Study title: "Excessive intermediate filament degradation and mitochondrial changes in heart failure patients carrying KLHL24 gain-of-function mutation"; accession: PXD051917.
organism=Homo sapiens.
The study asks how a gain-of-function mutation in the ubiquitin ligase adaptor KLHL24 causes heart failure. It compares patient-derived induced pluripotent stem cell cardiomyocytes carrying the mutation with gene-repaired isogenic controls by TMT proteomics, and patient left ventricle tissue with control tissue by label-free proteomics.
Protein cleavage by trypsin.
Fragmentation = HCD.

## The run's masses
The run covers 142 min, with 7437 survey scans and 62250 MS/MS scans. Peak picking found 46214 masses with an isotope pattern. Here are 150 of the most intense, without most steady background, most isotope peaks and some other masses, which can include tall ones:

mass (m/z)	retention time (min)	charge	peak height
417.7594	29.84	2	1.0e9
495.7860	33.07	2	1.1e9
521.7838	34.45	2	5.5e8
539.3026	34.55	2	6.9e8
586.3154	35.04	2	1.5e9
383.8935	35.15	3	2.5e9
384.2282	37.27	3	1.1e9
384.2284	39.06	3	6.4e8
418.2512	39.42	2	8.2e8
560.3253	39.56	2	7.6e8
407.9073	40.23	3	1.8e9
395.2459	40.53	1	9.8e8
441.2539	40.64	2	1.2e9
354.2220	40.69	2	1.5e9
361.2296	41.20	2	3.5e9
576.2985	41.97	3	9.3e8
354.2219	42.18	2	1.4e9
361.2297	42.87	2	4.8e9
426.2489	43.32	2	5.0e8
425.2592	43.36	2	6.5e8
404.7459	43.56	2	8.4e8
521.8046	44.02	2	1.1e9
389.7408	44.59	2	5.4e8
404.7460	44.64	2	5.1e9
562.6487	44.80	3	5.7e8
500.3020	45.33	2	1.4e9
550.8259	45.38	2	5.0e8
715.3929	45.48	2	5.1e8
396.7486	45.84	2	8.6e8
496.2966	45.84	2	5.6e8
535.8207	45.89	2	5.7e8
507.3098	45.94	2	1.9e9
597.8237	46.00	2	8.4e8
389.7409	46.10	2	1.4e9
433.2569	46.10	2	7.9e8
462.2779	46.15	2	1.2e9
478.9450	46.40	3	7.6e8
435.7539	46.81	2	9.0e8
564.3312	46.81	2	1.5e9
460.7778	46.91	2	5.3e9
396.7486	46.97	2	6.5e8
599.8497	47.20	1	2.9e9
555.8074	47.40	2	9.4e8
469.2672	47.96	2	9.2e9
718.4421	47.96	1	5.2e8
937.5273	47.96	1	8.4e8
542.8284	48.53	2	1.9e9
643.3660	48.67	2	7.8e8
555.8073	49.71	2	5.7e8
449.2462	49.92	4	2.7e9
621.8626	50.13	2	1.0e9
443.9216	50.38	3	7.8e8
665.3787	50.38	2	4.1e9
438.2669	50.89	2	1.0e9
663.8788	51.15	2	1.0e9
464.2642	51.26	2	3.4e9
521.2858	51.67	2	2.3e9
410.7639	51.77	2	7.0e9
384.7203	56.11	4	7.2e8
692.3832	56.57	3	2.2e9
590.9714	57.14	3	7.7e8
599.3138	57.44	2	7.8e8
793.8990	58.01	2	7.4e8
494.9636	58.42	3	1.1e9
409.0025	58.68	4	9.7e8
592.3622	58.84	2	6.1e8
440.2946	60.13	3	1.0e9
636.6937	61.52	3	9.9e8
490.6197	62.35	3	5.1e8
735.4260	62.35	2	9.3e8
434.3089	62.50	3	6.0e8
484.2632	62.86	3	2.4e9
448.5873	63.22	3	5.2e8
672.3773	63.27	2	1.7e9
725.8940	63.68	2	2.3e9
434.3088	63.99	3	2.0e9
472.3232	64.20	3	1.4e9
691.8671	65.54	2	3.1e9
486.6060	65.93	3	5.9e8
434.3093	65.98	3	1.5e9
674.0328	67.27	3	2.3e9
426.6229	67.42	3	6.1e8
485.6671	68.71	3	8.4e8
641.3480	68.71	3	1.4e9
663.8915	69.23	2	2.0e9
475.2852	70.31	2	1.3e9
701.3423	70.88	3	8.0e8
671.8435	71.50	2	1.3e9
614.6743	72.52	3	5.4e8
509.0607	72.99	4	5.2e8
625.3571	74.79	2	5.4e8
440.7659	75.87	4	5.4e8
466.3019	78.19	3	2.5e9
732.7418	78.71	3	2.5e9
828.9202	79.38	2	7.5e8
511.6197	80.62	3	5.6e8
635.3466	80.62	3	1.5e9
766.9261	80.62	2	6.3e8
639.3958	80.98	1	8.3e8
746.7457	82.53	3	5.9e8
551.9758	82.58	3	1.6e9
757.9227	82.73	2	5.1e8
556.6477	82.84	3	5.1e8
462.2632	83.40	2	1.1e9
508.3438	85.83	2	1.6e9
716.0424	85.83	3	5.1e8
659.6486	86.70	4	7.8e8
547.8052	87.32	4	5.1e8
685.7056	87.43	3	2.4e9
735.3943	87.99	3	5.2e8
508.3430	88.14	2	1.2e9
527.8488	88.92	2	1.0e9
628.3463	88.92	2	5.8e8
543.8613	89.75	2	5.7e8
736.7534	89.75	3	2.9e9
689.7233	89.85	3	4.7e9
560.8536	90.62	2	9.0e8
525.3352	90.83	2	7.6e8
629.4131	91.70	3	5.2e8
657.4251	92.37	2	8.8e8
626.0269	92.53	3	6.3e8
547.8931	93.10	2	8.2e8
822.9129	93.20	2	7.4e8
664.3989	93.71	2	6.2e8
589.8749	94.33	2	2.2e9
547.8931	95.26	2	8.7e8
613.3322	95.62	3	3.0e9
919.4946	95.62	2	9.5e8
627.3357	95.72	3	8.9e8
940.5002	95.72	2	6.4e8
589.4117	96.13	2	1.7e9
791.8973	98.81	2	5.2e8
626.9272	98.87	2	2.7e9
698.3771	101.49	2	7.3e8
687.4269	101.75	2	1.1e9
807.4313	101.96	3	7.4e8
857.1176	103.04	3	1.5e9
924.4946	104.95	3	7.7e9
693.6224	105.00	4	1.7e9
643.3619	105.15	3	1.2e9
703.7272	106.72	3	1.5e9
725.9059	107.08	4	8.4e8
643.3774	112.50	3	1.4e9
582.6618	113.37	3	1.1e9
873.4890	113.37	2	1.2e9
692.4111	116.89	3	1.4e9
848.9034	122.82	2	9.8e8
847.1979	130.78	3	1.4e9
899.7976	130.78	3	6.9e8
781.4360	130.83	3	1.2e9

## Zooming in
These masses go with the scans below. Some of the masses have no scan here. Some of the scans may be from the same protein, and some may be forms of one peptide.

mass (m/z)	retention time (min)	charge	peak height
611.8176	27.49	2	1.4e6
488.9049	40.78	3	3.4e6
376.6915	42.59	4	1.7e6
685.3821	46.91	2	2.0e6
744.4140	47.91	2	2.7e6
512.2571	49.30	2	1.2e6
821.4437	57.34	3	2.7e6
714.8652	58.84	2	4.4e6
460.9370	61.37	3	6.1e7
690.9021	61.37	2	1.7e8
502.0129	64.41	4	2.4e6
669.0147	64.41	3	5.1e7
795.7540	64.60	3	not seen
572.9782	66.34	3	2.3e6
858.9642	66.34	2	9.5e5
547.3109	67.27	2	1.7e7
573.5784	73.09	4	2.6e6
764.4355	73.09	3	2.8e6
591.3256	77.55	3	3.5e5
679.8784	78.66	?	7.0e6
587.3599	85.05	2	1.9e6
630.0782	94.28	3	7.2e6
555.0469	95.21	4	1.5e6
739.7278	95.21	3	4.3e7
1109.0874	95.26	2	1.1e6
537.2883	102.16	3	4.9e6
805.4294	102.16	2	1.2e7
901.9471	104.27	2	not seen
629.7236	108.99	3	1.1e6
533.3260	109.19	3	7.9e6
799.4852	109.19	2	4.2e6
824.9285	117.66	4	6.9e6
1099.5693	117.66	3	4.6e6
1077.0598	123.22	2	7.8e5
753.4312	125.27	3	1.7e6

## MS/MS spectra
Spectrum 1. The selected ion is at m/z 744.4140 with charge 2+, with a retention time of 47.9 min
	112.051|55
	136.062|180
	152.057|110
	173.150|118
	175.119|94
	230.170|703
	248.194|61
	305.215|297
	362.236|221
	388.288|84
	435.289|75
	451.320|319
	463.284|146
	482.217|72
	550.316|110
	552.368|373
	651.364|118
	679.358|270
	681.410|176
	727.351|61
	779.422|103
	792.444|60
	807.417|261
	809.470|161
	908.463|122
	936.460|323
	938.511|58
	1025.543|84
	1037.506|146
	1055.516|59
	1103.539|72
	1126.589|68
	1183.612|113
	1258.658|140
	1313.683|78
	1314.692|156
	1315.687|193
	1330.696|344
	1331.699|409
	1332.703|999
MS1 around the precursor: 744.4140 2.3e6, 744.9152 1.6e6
Plausible peptides: {"[TMTpro]-GTSEQETK[TMTpro]": 0.99}
Protein: CCR4-NOT transcription complex subunit 10 (CNOT10, Q9H9A5)
Ion assignments:
451.320 y1
552.368 y2
681.410 y3
809.470 y4
938.511 y5
1025.543 y6
1126.589 y7
362.236 b1
463.284 b2
550.316 b3
679.358 b4
807.417 b5
936.460 b6
1037.506 b7
792.444 y4-NH3
435.289 a2
651.364 a4
779.422 a5
908.463 a6
305.215 tag ion

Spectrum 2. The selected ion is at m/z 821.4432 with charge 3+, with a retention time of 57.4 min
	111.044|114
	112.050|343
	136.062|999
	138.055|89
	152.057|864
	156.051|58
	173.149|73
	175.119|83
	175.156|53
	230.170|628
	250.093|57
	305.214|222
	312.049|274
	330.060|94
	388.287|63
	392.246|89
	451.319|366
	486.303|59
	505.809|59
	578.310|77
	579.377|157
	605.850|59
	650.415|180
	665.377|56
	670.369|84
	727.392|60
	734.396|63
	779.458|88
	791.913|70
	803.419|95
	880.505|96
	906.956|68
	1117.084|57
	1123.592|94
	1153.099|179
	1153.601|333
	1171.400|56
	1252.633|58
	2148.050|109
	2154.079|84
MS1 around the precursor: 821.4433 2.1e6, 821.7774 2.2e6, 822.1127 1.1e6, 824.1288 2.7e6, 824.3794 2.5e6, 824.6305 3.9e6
Plausible peptides: {"[TMTpro]-GSEK[TMTpro]AEEGGETEAQK[TMTpro]": 0.98}
Protein: SH3 domain-binding glutamic acid-rich protein (SH3BGR, P55822)
Ion assignments:
451.319 y1
579.377 y2
650.415 y3
779.458 y4
880.505 y5
1123.592 y8
1252.633 y9
578.310 b3
505.809 b4^2
605.850 b6^2
670.369 b7^2
727.392 b9^2
791.913 b10^2
906.956 b12^2
305.214 tag ion

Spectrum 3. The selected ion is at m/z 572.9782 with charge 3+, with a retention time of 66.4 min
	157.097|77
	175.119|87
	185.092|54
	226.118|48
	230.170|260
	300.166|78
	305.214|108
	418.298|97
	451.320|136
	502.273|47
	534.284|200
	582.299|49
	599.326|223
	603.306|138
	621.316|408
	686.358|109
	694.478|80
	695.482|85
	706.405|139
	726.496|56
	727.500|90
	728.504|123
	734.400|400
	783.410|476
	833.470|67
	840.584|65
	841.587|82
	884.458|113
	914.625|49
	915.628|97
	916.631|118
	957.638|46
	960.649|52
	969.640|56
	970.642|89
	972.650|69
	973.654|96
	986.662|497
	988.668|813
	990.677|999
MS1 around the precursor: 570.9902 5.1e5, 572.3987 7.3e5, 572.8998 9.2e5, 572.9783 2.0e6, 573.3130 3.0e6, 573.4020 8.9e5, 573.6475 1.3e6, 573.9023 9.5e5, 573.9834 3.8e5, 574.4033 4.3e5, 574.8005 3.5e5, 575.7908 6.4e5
Plausible peptides: {"[TMTpro]-NDSLVTPSPQQAR": 0.99}
Protein: a variant or close relative of Mitochondrial fission factor (MFF, Q9GZY8)
Ion assignments:
175.119 y1
502.273 y4
599.326 y5
300.166 y5^2
686.358 y6
783.410 y7
884.458 y8
534.284 b2
621.316 b3
734.400 b4
833.470 b5
582.299 y5-NH3
603.306 b3-H2O
706.405 a4
305.214 tag ion

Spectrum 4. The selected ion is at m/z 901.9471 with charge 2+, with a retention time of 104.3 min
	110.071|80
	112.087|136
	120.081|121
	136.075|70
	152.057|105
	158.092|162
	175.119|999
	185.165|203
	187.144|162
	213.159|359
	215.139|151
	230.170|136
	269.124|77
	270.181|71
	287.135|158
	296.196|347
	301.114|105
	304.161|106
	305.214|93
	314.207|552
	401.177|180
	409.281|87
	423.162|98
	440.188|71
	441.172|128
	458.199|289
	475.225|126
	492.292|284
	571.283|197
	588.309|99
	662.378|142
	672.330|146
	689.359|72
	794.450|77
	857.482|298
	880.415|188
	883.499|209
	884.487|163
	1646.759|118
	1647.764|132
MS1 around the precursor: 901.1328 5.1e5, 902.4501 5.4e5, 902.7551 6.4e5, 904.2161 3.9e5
Plausible peptides: {"[TMTpro]-NFLEDGESDGFLR": 0.90}
Protein: Transmembrane protein 59 (TMEM59, Q9BXS4)
Ion assignments:
175.119 y1
492.292 y4
880.415 y8
158.092 y1-NH3
662.378 b3-NH3
112.087 R-NH3 immonium
120.081 F immonium
305.214 tag ion

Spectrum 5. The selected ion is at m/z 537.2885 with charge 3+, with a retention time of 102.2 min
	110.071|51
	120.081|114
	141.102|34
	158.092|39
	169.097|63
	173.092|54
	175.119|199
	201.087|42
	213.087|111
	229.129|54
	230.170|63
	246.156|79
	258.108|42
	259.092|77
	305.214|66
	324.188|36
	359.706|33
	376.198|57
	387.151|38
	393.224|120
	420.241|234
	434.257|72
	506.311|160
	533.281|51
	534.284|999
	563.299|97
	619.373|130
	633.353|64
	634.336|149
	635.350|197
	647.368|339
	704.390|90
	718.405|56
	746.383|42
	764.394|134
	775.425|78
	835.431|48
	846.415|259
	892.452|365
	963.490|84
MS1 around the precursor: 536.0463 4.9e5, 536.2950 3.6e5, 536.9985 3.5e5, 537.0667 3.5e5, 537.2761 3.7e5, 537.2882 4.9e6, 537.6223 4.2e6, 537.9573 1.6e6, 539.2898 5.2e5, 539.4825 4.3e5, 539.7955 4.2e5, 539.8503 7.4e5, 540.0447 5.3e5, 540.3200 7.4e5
Plausible peptides: {"[TMTpro]-N[Deamidated]NLAGAEELFAR": 0.95}
Protein: Clathrin heavy chain 1 (CLTC, Q00610)
Ion assignments:
175.119 y1
246.156 y2
393.224 y3
506.311 y4
635.350 y5
764.394 y6
835.431 y7
892.452 y8
963.490 y9
420.241 b1
534.284 b2
647.368 b3
718.405 b4
775.425 b5
158.092 y1-NH3
229.129 y2-NH3
376.198 y3-NH3
746.383 y6-H2O
619.373 a3
173.092 int. AE-CO
201.087 int. AE
258.108 int. GAE
259.092 int. EE
387.151 int. GAEE
120.081 F immonium
305.214 tag ion

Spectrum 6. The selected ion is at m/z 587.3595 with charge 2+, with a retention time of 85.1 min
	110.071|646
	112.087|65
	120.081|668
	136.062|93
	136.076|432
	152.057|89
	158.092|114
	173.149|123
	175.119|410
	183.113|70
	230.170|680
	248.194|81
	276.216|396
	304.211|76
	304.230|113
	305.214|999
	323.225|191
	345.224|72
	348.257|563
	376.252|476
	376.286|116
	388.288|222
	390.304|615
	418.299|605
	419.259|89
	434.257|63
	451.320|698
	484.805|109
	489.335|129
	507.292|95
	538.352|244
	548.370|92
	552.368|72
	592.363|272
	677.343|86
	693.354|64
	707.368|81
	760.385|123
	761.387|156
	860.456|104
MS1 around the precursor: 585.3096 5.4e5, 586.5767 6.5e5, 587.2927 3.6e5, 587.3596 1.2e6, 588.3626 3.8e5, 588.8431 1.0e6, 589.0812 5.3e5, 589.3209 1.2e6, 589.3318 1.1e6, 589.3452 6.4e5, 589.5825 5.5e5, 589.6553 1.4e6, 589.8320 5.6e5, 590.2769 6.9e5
Plausible peptides: no peptide assigned

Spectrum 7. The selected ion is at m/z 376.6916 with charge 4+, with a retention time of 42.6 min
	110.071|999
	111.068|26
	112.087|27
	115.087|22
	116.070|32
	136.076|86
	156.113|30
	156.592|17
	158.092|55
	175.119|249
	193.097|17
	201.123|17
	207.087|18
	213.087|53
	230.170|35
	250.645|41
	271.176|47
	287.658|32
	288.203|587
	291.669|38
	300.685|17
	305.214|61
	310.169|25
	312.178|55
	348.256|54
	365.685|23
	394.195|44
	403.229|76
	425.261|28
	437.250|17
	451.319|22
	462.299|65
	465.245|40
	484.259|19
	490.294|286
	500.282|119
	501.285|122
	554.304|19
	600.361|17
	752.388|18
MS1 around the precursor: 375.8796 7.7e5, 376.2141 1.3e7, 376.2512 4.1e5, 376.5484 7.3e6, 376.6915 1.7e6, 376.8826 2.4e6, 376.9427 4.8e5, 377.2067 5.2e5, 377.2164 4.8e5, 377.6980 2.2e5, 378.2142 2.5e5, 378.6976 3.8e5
Plausible peptides: {"[TMTpro]-C[Carbamidomethyl]HQGYELHR": 0.99}
Protein: EGF-containing fibulin-like extracellular matrix protein 2 (EFEMP2, O95967)
Ion assignments:
175.119 y1
312.178 y2
156.592 y2^2
425.261 y3
554.304 y4
465.245 b1
365.685 b3^2
394.195 b4^2
158.092 y1-NH3
437.250 a1
110.071 H immonium
112.087 R-NH3 immonium
136.076 Y immonium
305.214 tag ion

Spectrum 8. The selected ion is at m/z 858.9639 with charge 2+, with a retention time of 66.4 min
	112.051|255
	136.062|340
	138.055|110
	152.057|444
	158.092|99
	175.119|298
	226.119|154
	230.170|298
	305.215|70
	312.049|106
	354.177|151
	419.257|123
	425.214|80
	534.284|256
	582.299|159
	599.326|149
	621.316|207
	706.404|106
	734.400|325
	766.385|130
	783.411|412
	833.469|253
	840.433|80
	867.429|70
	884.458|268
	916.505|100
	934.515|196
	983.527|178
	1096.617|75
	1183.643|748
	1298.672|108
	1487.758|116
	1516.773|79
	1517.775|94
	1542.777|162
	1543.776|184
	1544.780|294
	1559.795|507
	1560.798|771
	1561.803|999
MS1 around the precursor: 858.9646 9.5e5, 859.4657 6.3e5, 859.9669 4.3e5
Same neutral mass as scan 3, in a different charge state and at about the same time. Recurring here: that scan's b2, b3, b4, b5, y1, y5, y7 and y8.
Plausible peptides: {"[TMTpro]-NDSLVTPSPQQAR": 0.99}
Protein: a variant or close relative of Mitochondrial fission factor (MFF, Q9GZY8)
Ion assignments:
175.119 y1
599.326 y5
783.411 y7
884.458 y8
983.527 y9
1096.617 y10
1183.643 y11
1298.672 y12
419.257 b1
534.284 b2
621.316 b3
734.400 b4
833.469 b5
934.515 b6
158.092 y1-NH3
582.299 y5-NH3
766.385 y7-NH3
867.429 y8-NH3
916.505 b6-H2O
706.404 a4
226.119 int. PQ
354.177 int. PQQ
425.214 int. PQQA
305.215 tag ion

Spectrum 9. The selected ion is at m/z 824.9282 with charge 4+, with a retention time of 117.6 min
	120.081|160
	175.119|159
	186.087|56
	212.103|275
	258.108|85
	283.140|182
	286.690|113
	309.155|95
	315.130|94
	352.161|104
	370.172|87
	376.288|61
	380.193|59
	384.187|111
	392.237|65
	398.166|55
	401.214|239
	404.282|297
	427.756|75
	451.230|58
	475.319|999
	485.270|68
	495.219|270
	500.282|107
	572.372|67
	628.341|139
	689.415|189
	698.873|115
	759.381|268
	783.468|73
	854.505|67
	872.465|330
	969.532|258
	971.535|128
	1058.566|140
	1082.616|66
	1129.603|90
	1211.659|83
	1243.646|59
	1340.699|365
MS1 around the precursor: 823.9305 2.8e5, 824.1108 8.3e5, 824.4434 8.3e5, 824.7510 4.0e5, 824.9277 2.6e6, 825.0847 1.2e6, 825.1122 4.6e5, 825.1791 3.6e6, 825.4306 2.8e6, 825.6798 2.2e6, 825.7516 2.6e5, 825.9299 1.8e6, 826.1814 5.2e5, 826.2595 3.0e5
Plausible peptides: {"[TMTpro]-VAPPNADLEQGFQEGVPNASVIMQVPER": 0.99}
Protein: Mitochondrial fission factor (MFF, Q9GZY8)
Ion assignments:
175.119 y1
401.214 y3
500.282 y4
628.341 y5
759.381 y6
380.193 y6^2
872.465 y7
971.535 y8
1058.566 y9
1129.603 y10
1243.646 y11
1340.699 y12
404.282 b1
475.319 b2
572.372 b3
783.468 b5
854.505 b6
969.532 b7
1082.616 b8
1211.659 b9
384.187 y3-NH3
376.288 a1
186.087 int. NA
212.103 int. PN
258.108 int. EQ
283.140 int. PNA
309.155 int. PPN
315.130 int. EQG
370.172 int. PNAS
398.166 int. PNAD
495.219 int. PPNAD
120.081 F immonium

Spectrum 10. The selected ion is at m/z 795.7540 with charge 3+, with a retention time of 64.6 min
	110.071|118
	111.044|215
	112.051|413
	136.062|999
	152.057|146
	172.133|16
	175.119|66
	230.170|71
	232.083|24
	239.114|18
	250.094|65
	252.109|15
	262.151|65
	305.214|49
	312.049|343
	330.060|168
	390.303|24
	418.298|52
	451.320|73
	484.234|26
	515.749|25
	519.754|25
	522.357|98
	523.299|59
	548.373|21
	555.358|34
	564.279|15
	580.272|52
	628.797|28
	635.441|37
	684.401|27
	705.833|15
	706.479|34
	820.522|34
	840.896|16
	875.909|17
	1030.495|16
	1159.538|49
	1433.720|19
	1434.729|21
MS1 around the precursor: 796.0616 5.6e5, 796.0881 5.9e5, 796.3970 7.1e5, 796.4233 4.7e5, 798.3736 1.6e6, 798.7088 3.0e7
Plausible peptides: {"[TMTpro]-IHEGC[Carbamidomethyl]EEPATHNALAK[TMTpro]": 0.99}
Protein: Clathrin heavy chain 1 (CLTC, Q00610)
Ion assignments:
451.320 y1
522.357 y2
635.441 y3
706.479 y4
820.522 y5
418.298 b1
555.358 b2
684.401 b3
1030.495 b6
515.749 b6^2
1159.538 b7
580.272 b7^2
628.797 b8^2
875.909 b13^2
705.833 b10-H2O^2
390.303 a1
110.071 H immonium
305.214 tag ion

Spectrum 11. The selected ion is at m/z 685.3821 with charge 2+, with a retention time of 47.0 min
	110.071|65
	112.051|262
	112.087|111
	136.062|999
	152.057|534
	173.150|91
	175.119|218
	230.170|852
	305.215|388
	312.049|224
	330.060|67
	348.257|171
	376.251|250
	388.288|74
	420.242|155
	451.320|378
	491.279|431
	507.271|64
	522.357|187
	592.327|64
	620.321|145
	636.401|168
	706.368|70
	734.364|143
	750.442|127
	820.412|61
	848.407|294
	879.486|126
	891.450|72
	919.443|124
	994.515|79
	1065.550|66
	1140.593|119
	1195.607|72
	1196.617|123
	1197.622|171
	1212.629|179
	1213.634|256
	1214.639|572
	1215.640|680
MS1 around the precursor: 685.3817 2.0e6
Plausible peptides: {"[TMTpro]-ADENNAK[TMTpro]": 0.99}
Protein: Protein virilizer homolog (VIRMA, Q69YN4)
Ion assignments:
451.320 y1
522.357 y2
636.401 y3
750.442 y4
879.486 y5
994.515 y6
376.251 b1
491.279 b2
620.321 b3
734.364 b4
848.407 b5
919.443 b6
348.257 a1
592.327 a3
706.368 a4
820.412 a5
891.450 a6
305.215 tag ion

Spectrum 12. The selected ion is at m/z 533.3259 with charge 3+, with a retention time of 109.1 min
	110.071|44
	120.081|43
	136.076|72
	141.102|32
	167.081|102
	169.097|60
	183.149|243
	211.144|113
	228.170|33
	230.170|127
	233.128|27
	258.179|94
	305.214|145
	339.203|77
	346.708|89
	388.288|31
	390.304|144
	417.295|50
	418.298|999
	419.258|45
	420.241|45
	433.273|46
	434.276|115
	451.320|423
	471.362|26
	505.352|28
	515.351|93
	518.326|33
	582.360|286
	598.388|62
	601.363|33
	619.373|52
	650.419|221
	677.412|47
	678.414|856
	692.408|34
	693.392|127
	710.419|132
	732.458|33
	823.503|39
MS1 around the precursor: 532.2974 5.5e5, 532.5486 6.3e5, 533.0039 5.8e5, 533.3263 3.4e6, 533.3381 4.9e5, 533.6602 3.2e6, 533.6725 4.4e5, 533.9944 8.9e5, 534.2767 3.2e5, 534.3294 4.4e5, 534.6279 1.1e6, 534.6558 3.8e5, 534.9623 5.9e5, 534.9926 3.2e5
Plausible peptides: {"[TMTpro]-LPYPLQMK[TMTpro]": 0.99}
Protein: Endoplasmic reticulum membrane protein complex subunit 7 (EMC7, Q9NPA0)
Ion assignments:
451.320 y1
582.360 y2
710.419 y3
823.503 y4
418.298 b1
515.351 b2
678.414 b3
692.408 y3-H2O
693.392 y3-NH3
390.304 a1
650.419 a3
183.149 int. PL-CO
211.144 int. PL
339.203 int. PLQ
136.076 Y immonium
305.214 tag ion

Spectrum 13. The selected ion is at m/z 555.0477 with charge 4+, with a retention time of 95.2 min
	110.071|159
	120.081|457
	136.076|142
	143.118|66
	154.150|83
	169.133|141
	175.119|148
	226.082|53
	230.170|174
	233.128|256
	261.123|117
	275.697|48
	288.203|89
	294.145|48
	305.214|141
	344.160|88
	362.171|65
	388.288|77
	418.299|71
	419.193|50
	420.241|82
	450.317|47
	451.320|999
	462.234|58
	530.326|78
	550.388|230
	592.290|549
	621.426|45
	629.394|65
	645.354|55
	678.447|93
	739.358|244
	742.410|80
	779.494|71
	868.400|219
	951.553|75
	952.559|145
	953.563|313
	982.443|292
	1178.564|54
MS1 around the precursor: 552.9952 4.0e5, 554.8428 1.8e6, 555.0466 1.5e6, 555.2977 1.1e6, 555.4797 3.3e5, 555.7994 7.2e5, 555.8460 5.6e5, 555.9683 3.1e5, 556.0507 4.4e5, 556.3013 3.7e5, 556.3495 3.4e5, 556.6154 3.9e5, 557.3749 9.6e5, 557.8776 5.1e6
Plausible peptides: {"[TMTpro]-DGDFENPVPYTGAVK[TMTpro]": 0.99}
Protein: Endoplasmic reticulum resident protein 29 (ERP29, P30040)
Ion assignments:
451.320 y1
550.388 y2
275.697 y2^2
621.426 y3
678.447 y4
779.494 y5
420.241 b1
592.290 b3
739.358 b4
868.400 b5
982.443 b6
1178.564 b8
233.128 int. PY-CO
261.123 int. PY
344.160 int. PYT-H2O
362.171 int. PYT
419.193 int. PYTG
120.081 F immonium
136.076 Y immonium
305.214 tag ion

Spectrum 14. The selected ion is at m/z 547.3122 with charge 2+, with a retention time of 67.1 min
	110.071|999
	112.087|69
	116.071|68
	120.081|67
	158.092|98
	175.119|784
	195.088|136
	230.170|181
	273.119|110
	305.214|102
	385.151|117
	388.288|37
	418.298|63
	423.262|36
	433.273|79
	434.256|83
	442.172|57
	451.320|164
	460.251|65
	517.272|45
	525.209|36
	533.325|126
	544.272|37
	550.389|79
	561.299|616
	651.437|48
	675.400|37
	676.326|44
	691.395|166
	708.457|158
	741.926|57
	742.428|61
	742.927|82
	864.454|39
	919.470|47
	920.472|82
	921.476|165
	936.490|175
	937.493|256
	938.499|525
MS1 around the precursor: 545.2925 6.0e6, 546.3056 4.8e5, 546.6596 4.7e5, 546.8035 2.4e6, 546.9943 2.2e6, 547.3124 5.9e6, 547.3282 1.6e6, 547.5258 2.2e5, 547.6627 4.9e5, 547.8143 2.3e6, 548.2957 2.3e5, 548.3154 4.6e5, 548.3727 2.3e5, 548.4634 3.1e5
Plausible peptides: {"[TMTpro]-LDTGIDR": 0.99}
Protein: Exocyst complex component 5 (EXOC5, O00471)
Ion assignments:
175.119 y1
460.251 y4
561.299 y5
676.326 y6
418.298 b1
533.325 b2
691.395 b4
158.092 y1-NH3
273.119 y2-NH3
544.272 y5-NH3
112.087 R-NH3 immonium
305.214 tag ion

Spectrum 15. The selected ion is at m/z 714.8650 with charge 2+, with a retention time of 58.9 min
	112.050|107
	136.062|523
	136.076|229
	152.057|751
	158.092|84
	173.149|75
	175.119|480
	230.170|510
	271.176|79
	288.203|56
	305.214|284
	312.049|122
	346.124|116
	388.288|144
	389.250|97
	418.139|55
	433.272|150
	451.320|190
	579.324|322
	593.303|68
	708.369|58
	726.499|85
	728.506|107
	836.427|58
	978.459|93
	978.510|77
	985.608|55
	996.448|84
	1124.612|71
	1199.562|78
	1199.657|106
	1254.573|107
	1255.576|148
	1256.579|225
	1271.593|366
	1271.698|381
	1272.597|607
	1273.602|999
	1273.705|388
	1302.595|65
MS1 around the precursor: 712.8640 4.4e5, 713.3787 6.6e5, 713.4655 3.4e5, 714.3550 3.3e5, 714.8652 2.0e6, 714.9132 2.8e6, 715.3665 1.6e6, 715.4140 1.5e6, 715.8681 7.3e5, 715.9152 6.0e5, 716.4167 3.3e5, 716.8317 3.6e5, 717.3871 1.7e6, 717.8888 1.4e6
Plausible peptides: {"[TMTpro]-QC[Carbamidomethyl]QEGAYLR": 0.99}
Protein: Exocyst complex component 5 (EXOC5, O00471)
Ion assignments:
175.119 y1
288.203 y2
579.324 y5
708.369 y6
836.427 y7
996.448 y8
433.272 b1
593.303 b2
978.459 b6
158.092 y1-NH3
271.176 y2-NH3
418.139 int. C[Carbamidomethyl]QE
136.076 Y immonium
305.214 tag ion

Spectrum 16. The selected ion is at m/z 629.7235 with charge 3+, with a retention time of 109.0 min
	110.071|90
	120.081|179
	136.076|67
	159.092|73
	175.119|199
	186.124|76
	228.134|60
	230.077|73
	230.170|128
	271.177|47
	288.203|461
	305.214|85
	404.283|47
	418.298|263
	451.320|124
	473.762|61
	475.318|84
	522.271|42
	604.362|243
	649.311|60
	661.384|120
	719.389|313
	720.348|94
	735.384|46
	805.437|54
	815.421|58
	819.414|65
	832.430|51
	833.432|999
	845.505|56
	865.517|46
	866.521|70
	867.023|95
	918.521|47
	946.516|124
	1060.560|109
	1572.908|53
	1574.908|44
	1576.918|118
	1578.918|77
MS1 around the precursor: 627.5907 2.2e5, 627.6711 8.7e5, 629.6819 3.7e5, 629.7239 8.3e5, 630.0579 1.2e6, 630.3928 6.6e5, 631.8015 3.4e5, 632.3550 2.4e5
Plausible peptides: {"[TMTpro]-K[TMTpro]LVSFTLSDLR": 0.60, "something unlisted": 0.40}
Protein: E3 ubiquitin-protein ligase HECW2 (HECW2, Q9P2P5), if the peptide is right
Ion assignments:
175.119 y1
288.203 y2
271.177 y2-NH3
120.081 F immonium
305.214 tag ion

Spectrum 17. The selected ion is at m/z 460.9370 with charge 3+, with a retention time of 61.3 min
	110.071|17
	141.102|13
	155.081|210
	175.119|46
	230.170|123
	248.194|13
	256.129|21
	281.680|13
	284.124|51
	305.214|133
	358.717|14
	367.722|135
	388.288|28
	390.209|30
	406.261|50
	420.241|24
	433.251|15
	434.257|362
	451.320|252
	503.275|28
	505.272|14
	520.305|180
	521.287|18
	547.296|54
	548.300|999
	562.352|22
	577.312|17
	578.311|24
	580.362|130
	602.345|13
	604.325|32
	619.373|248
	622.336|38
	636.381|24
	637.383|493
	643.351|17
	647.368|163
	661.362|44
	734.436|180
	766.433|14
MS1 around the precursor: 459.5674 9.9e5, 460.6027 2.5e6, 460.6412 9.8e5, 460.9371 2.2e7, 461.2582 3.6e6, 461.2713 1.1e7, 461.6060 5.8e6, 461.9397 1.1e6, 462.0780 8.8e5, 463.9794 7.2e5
Plausible peptides: {"[TMTpro]-ENVPGEK[TMTpro]": 0.99}
Protein: SH3 domain-binding glutamic acid-rich protein (SH3BGR, P55822)
Ion assignments:
451.320 y1
580.362 y2
637.383 y3
734.436 y4
367.722 y4^2
434.257 b1
548.300 b2
647.368 b3
562.352 y2-H2O
281.680 y2-H2O^2
358.717 y4-H2O^2
406.261 a1
520.305 a2
619.373 a3
155.081 int. PG
284.124 int. PGE
305.214 tag ion

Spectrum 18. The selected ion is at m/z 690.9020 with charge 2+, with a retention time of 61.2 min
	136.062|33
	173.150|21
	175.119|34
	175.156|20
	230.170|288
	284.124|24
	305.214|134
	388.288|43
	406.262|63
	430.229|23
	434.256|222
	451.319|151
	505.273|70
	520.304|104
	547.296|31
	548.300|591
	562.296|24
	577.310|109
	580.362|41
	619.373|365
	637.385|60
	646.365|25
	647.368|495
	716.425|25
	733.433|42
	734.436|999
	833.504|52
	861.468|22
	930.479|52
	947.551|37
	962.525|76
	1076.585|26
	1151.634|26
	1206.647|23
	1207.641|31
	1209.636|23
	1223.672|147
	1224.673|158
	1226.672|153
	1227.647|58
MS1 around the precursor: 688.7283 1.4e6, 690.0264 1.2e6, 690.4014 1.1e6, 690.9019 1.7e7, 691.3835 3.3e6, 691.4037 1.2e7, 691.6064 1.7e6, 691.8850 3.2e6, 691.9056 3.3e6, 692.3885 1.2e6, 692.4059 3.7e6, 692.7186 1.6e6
Same neutral mass as scan 17, at another charge and at about the same time. The peaks in common include scan 17's b1, b2, b3, y1, y2, y3 and y4.
Plausible peptides: {"[TMTpro]-ENVPGEK[TMTpro]": 0.99}
Protein: SH3 domain-binding glutamic acid-rich protein (SH3BGR, P55822)
Ion assignments:
451.319 y1
580.362 y2
637.385 y3
734.436 y4
833.504 y5
947.551 y6
434.256 b1
548.300 b2
647.368 b3
930.479 b6
716.425 y4-H2O
406.262 a1
520.304 a2
619.373 a3
284.124 int. PGE
305.214 tag ion

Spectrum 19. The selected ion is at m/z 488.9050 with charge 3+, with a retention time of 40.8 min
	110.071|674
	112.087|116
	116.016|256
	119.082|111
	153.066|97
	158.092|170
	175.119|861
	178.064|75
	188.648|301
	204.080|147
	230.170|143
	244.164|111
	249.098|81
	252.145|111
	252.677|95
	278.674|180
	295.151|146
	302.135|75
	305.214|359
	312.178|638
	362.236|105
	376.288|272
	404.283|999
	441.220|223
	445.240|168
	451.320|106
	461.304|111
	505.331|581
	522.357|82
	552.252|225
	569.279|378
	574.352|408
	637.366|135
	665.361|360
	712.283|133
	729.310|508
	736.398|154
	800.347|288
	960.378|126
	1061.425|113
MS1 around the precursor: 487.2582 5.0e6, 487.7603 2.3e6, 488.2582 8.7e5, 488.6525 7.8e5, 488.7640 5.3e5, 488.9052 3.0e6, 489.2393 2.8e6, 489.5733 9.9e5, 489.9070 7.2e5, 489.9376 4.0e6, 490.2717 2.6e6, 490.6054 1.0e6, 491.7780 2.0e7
Plausible peptides: {"[TMTpro]-VTC[Carbamidomethyl]AC[Carbamidomethyl]QEHR": 0.99}
Protein: Ras-related protein Rab-34 (RAB34, Q9BZG1)
Ion assignments:
175.119 y1
312.178 y2
441.220 y3
569.279 y4
729.310 y5
800.347 y6
960.378 y7
1061.425 y8
404.283 b1
505.331 b2
665.361 b3
736.398 b4
158.092 y1-NH3
295.151 y2-NH3
552.252 y4-NH3
712.283 y5-NH3
376.288 a1
637.366 a3
110.071 H immonium
112.087 R-NH3 immonium
305.214 tag ion

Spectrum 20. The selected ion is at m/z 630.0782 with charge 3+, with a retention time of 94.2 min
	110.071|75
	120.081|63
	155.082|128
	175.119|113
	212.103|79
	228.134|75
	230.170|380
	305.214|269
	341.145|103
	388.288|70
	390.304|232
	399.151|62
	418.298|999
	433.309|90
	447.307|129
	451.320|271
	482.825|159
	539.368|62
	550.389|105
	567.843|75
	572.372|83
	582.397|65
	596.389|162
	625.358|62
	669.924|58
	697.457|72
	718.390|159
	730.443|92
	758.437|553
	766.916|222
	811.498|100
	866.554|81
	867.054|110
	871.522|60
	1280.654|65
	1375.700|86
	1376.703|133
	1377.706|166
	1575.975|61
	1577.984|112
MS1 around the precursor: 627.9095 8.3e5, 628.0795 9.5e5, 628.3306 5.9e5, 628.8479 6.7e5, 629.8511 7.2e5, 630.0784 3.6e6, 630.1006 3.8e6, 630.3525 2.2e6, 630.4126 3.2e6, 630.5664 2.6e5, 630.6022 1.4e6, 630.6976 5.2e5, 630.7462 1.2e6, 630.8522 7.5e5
Plausible peptides: {"[TMTpro]-K[TMTpro]GVAINFVK[TMTpro]": 0.99}
Protein: Eukaryotic initiation factor 4A-III (EIF4A3, P38919)
Ion assignments:
451.320 y1
550.389 y2
697.457 y3
811.498 y4
447.307 b3^2
482.825 b4^2
539.368 b5^2
596.389 b6^2
669.924 b7^2
433.309 y1-H2O
567.843 y8-NH3^2
228.134 int. GVA
120.081 F immonium
305.214 tag ion

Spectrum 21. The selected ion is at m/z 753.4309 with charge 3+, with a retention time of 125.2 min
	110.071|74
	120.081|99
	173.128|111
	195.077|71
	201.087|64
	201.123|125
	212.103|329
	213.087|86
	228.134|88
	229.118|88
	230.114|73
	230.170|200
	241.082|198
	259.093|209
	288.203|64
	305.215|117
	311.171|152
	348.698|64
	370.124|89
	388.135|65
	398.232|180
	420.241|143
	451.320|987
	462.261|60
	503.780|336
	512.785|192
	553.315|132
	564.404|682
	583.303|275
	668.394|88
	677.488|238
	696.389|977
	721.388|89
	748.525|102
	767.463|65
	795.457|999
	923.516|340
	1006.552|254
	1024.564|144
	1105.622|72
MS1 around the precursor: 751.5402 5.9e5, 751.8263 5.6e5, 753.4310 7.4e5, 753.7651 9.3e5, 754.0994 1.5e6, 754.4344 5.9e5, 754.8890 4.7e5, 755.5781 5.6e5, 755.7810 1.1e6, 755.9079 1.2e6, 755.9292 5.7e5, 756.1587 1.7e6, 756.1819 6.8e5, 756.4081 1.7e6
Plausible peptides: {"[TMTpro]-DYLVQTVEEEALIK[TMTpro]": 0.99}
Protein: Kelch-like protein 3 (KLHL3, Q9UH77)
Ion assignments:
451.320 y1
564.404 y2
677.488 y3
748.525 y4
668.394 y9^2
420.241 b1
583.303 b2
696.389 b3
795.457 b4
923.516 b5
1024.564 b6
1006.552 b6-H2O
1105.622 b7-H2O
767.463 a4
173.128 int. TV-CO
201.087 int. EA
201.123 int. TV
212.103 int. QT-H2O
228.134 int. VQ
229.118 int. VE
230.114 int. QT
241.082 int. EE-H2O
259.093 int. EE
370.124 int. EEE-H2O
388.135 int. EEE
305.215 tag ion

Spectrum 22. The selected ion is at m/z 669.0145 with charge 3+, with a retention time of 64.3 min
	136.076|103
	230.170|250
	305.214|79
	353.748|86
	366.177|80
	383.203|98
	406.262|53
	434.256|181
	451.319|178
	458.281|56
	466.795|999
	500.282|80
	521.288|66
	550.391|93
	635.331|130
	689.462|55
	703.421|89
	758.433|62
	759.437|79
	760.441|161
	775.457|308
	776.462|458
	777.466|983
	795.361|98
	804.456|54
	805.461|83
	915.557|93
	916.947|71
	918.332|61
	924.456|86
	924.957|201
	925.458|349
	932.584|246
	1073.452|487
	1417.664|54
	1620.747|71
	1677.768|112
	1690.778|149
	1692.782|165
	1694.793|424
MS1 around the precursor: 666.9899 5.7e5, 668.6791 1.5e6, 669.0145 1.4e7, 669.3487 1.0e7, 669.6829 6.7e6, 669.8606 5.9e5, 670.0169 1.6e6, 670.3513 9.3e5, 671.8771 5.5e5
Plausible peptides: {"[TMTpro]-ESNC[Carbamidomethyl]YDPERVK[TMTpro]": 0.99}
Protein: Clathrin heavy chain 1 (CLTC, Q00610)
Ion assignments:
451.319 y1
550.391 y2
353.748 y3^2
932.584 y5
466.795 y5^2
434.256 b1
521.288 b2
635.331 b3
795.361 b4
1073.452 b6
689.462 y3-NH3
915.557 y5-NH3
458.281 y5-NH3^2
406.262 a1
383.203 int. PER
136.076 Y immonium
305.214 tag ion

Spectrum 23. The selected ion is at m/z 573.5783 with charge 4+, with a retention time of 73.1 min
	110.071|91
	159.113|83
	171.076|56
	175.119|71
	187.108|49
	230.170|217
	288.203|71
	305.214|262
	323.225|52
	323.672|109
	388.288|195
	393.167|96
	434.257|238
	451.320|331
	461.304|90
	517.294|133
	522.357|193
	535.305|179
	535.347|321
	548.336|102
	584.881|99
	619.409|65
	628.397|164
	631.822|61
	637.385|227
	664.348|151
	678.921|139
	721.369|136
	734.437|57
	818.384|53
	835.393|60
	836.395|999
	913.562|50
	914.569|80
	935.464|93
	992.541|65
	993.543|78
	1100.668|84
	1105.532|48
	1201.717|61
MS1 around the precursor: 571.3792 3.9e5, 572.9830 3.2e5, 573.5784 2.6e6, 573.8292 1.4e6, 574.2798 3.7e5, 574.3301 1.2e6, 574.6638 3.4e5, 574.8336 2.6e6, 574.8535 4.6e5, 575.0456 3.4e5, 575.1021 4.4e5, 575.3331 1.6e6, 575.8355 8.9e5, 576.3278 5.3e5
Plausible peptides: {"[TMTpro]-ETEGDVTSVK[TMTpro]DAK[TMTpro]": 0.99}
Protein: T-complex protein 1 subunit theta (CCT8, P50990)
Ion assignments:
451.320 y1
522.357 y2
637.385 y3
535.347 y4^2
584.881 y5^2
628.397 y6^2
678.921 y7^2
434.257 b1
535.305 b2
664.348 b3
721.369 b4
836.395 b5
935.464 b6
517.294 b2-H2O
818.384 b5-H2O
1105.532 b8-H2O
159.113 int. SV-CO
187.108 int. SV
548.336 int. K[TMTpro]D
619.409 int. SVK[TMTpro]
734.437 int. SVK[TMTpro]D
305.214 tag ion

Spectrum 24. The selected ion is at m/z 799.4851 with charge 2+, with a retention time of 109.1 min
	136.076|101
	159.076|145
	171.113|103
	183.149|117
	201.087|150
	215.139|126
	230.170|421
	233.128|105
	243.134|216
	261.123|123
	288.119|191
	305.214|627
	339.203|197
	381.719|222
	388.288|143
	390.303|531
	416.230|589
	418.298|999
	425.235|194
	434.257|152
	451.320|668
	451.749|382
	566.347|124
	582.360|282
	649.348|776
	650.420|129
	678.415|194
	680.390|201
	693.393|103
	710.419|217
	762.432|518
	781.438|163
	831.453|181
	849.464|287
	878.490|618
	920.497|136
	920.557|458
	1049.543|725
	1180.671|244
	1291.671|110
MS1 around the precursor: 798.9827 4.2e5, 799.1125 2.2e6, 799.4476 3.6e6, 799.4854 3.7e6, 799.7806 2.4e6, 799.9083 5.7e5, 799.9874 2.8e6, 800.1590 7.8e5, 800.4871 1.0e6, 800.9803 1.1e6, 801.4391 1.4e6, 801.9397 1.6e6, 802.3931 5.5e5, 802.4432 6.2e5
The same neutral mass as scan 12, at another charge and at about the same time. Shared peaks include that scan's b1, b3, y1, y2 and y3.
Plausible peptides: {"[TMTpro]-LPYPLQMK[TMTpro]": 0.99}
Protein: Endoplasmic reticulum membrane protein complex subunit 7 (EMC7, Q9NPA0)
Ion assignments:
451.320 y1
582.360 y2
710.419 y3
920.557 y5
1180.671 y7
418.298 b1
678.415 b3
693.393 y3-NH3
390.303 a1
650.420 a3
339.203 int. PLQ
136.076 Y immonium
305.214 tag ion
Probable second peptide in the scan: [TMTpro]-ESQISAEIELLPTNDK[TMTpro] (3+, m/z 799.11): y2 566.347, b3 649.348, y3 680.390, b4 762.432, y4 781.438, b5 849.464, y5 878.490, b6 920.497, b7 1049.543, b9 1291.671

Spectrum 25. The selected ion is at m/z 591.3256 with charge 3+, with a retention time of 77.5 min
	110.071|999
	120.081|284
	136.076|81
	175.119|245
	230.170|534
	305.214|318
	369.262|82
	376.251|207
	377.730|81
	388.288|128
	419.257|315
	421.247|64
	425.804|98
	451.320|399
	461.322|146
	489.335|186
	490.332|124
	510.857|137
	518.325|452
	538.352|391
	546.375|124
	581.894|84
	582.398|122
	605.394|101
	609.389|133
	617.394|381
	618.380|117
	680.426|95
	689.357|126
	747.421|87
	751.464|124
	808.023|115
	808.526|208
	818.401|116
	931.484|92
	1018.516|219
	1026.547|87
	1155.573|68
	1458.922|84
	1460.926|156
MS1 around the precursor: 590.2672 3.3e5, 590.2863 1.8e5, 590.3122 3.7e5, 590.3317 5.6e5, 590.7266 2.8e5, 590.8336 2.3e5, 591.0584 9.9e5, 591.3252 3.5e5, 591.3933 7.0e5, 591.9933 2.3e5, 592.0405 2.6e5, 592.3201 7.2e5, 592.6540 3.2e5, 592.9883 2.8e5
Plausible peptides: {"[TMTpro]-NVVHSLEASENIR": 0.99}
Protein: Prolyl 4-hydroxylase subunit alpha-3 (P4HA3, Q7Z4N8)
Ion assignments:
175.119 y1
689.357 y6
818.401 y7
931.484 y8
1018.516 y9
1155.573 y10
419.257 b1
518.325 b2
617.394 b3
377.730 b4^2
421.247 b5^2
490.332 a2
110.071 H immonium
305.214 tag ion

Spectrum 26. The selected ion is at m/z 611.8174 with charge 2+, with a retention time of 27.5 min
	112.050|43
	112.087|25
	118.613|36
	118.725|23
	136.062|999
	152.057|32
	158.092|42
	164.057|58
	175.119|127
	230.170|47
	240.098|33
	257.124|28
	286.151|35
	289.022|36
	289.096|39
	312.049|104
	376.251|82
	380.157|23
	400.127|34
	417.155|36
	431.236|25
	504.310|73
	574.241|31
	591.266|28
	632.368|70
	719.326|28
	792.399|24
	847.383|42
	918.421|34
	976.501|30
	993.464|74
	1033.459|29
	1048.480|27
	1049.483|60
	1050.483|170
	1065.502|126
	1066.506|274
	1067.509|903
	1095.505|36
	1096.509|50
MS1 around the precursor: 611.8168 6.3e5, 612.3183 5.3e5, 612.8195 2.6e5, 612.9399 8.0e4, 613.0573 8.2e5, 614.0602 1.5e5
Plausible peptides: {"[TMTpro]-AQQC[Carbamidomethyl]QQR": 0.99}
Protein: A disintegrin and metalloproteinase with thrombospondin motifs 3 (ADAMTS3, O15072)
Ion assignments:
175.119 y1
431.236 y3
591.266 y4
719.326 y5
847.383 y6
376.251 b1
504.310 b2
632.368 b3
792.399 b4
158.092 y1-NH3
286.151 y2-NH3
574.241 y4-NH3
112.087 R-NH3 immonium

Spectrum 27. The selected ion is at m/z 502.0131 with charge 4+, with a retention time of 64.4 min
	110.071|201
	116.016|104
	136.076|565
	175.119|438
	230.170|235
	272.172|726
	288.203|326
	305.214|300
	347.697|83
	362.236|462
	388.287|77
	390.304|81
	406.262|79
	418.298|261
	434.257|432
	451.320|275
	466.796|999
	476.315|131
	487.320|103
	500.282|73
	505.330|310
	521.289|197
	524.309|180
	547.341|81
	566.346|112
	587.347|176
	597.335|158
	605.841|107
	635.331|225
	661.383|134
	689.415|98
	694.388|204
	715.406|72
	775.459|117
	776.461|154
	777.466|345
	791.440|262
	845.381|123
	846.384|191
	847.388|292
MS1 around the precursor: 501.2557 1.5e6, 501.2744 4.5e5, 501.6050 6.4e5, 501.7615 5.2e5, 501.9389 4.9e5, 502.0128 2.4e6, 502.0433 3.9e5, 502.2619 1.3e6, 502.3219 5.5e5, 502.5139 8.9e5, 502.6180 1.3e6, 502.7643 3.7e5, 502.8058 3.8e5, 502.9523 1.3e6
Same neutral mass as scan 22, in a different charge state and at about the same time. Shared peaks include that scan's b1, b2, b3, y1 and y5^2.
Plausible peptides: {"[TMTpro]-ESNC[Carbamidomethyl]YDPERVK[TMTpro]": 0.99}
Protein: Clathrin heavy chain 1 (CLTC, Q00610)
Ion assignments:
451.320 y1
466.796 y5^2
524.309 y6^2
605.841 y7^2
434.257 b1
521.289 b2
635.331 b3
406.262 a1
136.076 Y immonium
305.214 tag ion
Probable second peptide in the scan: [TMTpro]-GPQQPPPPDLR (3+, m/z 502.62): y1 175.119, y2 288.203, y4 500.282, b3 587.347, y5 597.335, y6 694.388, b4 715.406, y7 791.440

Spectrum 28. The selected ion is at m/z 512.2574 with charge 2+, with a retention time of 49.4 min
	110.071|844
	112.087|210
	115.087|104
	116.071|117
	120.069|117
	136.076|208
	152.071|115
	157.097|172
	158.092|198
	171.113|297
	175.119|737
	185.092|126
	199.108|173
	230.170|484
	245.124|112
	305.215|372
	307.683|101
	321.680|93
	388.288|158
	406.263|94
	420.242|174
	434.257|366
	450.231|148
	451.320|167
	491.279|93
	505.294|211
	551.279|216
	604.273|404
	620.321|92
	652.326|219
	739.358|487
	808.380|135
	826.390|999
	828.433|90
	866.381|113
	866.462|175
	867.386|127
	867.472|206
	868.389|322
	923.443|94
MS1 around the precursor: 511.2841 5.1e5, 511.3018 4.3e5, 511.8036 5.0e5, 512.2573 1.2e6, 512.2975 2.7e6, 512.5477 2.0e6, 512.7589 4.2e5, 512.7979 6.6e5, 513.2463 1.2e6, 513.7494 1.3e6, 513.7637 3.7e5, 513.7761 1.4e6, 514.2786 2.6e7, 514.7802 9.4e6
Plausible peptides: unknown

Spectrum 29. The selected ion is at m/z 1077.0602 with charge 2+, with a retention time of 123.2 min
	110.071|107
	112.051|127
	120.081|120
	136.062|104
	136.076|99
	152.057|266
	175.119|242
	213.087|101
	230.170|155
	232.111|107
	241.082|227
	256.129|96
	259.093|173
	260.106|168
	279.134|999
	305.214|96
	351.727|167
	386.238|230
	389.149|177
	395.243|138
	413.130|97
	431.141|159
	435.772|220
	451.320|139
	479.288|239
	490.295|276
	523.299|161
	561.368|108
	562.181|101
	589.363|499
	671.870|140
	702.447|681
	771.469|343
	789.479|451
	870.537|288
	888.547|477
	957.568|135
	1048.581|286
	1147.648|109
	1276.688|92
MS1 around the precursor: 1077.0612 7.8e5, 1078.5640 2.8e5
Plausible peptides: {"[TMTpro]-GQVLSVC[Carbamidomethyl]VEEENIIPY": 0.99}
Protein: Clathrin heavy chain 1 (CLTC, Q00610)
Ion assignments:
279.134 y2
490.295 b2
589.363 b3
702.447 b4
789.479 b5
888.547 b6
1048.581 b7
1147.648 b8
1276.688 b9
771.469 b5-H2O
870.537 b6-H2O
561.368 a3
232.111 int. VC[Carbamidomethyl]-CO
241.082 int. EE-H2O
259.093 int. EE
260.106 int. VC[Carbamidomethyl]
389.149 int. C[Carbamidomethyl]VE
136.076 Y immonium
305.214 tag ion

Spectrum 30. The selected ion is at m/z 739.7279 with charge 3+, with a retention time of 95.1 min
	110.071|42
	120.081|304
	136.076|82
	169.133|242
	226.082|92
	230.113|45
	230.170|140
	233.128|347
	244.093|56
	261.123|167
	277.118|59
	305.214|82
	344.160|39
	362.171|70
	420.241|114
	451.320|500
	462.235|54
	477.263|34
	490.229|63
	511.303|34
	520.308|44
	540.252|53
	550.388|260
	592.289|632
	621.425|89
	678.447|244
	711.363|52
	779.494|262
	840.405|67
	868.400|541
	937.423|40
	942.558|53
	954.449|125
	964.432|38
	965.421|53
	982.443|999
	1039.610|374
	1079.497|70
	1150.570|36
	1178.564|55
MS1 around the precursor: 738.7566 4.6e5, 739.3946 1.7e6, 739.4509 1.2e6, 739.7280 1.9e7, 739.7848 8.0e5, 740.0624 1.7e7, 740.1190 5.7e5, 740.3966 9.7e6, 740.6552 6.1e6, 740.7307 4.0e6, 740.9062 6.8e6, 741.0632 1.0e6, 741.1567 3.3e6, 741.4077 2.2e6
The same neutral mass as scan 13, in a different charge state and at about the same time. Recurring here: that scan's b5, b6, b8, y1, y2, y3, y4 and y5.
Plausible peptides: {"[TMTpro]-DGDFENPVPYTGAVK[TMTpro]": 0.99}
Protein: Endoplasmic reticulum resident protein 29 (ERP29, P30040)
Ion assignments:
451.320 y1
550.388 y2
621.425 y3
678.447 y4
779.494 y5
942.558 y6
1039.610 y7
520.308 y7^2
420.241 b1
477.263 b2
592.289 b3
868.400 b5
982.443 b6
1079.497 b7
1178.564 b8
511.303 y7-H2O^2
964.432 b6-H2O
965.421 b6-NH3
840.405 a5
954.449 a6
1150.570 a8
226.082 int. EN-H2O
230.113 int. TGA
233.128 int. PY-CO
244.093 int. EN
261.123 int. PY
277.118 int. FE
344.160 int. PYT-H2O
362.171 int. PYT
490.229 int. PYTGA
120.081 F immonium
136.076 Y immonium
305.214 tag ion

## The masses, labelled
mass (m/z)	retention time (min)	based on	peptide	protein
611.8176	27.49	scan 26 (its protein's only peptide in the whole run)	[TMTpro]-AQQC[Carbamidomethyl]QQR	ADAMTS3 (rests on one peptide)
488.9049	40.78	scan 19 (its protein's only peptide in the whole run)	[TMTpro]-VTC[Carbamidomethyl]AC[Carbamidomethyl]QEHR	RAB34 (rests on one peptide)
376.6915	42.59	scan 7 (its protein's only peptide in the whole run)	[TMTpro]-C[Carbamidomethyl]HQGYELHR	EFEMP2 (rests on one peptide)
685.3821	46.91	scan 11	[TMTpro]-ADENNAK[TMTpro]	VIRMA
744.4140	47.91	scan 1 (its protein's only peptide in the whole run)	[TMTpro]-GTSEQETK[TMTpro]	CNOT10 (rests on one peptide)
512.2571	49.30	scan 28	unknown	-
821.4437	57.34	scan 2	[TMTpro]-GSEK[TMTpro]AEEGGETEAQK[TMTpro]	SH3BGR
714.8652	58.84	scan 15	[TMTpro]-QC[Carbamidomethyl]QEGAYLR	EXOC5
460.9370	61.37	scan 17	[TMTpro]-ENVPGEK[TMTpro]	SH3BGR
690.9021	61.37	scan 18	[TMTpro]-ENVPGEK[TMTpro]	SH3BGR
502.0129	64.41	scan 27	[TMTpro]-ESNC[Carbamidomethyl]YDPERVK[TMTpro]	CLTC
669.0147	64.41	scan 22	[TMTpro]-ESNC[Carbamidomethyl]YDPERVK[TMTpro]	CLTC
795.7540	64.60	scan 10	[TMTpro]-IHEGC[Carbamidomethyl]EEPATHNALAK[TMTpro]	CLTC
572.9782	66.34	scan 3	[TMTpro]-NDSLVTPSPQQAR	a variant or close relative of MFF
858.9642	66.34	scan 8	[TMTpro]-NDSLVTPSPQQAR	a variant or close relative of MFF
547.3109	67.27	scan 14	[TMTpro]-LDTGIDR	EXOC5
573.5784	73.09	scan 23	[TMTpro]-ETEGDVTSVK[TMTpro]DAK[TMTpro]	CCT8
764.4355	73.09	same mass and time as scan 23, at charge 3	[TMTpro]-ETEGDVTSVK[TMTpro]DAK[TMTpro]	CCT8
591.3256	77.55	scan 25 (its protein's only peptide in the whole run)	[TMTpro]-NVVHSLEASENIR	P4HA3 (rests on one peptide)
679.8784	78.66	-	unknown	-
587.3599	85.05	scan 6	unknown	-
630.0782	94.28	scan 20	[TMTpro]-K[TMTpro]GVAINFVK[TMTpro]	EIF4A3
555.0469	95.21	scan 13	[TMTpro]-DGDFENPVPYTGAVK[TMTpro]	ERP29
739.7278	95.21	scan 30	[TMTpro]-DGDFENPVPYTGAVK[TMTpro]	ERP29
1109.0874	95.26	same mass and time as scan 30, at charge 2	[TMTpro]-DGDFENPVPYTGAVK[TMTpro]	ERP29
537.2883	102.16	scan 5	[TMTpro]-N[Deamidated]NLAGAEELFAR	CLTC
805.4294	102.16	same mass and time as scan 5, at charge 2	[TMTpro]-N[Deamidated]NLAGAEELFAR	CLTC
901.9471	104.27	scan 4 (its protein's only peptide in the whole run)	[TMTpro]-NFLEDGESDGFLR	TMEM59 (rests on one peptide)
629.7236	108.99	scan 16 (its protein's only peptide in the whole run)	[TMTpro]-K[TMTpro]LVSFTLSDLR (uncertain)	HECW2, if the peptide is right (rests on one peptide)
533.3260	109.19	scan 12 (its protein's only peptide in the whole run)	[TMTpro]-LPYPLQMK[TMTpro]	EMC7 (rests on one peptide)
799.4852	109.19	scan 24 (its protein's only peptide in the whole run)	[TMTpro]-LPYPLQMK[TMTpro]	EMC7 (rests on one peptide)
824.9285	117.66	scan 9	[TMTpro]-VAPPNADLEQGFQEGVPNASVIMQVPER	MFF
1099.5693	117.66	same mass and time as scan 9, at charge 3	[TMTpro]-VAPPNADLEQGFQEGVPNASVIMQVPER	MFF
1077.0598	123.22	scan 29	[TMTpro]-GQVLSVC[Carbamidomethyl]VEEENIIPY	CLTC
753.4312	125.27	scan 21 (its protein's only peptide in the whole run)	[TMTpro]-DYLVQTVEEEALIK[TMTpro]	KLHL3 (rests on one peptide)

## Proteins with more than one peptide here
- Scans 2, 17 and 18: 2 peptides of SH3 domain-binding glutamic acid-rich protein (SH3BGR, P55822). These scans cover residues 114-120 and 168-182 of its 239 residues.
- Scans 3, 8 and 9: 2 peptides of Mitochondrial fission factor (MFF, Q9GZY8) or of its close relatives.
- Scans 5, 10, 22, 27 and 29: 4 peptides of Clathrin heavy chain 1 (CLTC, Q00610). These scans cover residues 322-337, 355-366, 750-760 and 866-881 of its 1675 residues.
- Scans 14 and 15: 2 peptides of Exocyst complex component 5 (EXOC5, O00471). These scans cover residues 235-243 and 532-538 of its 708 residues.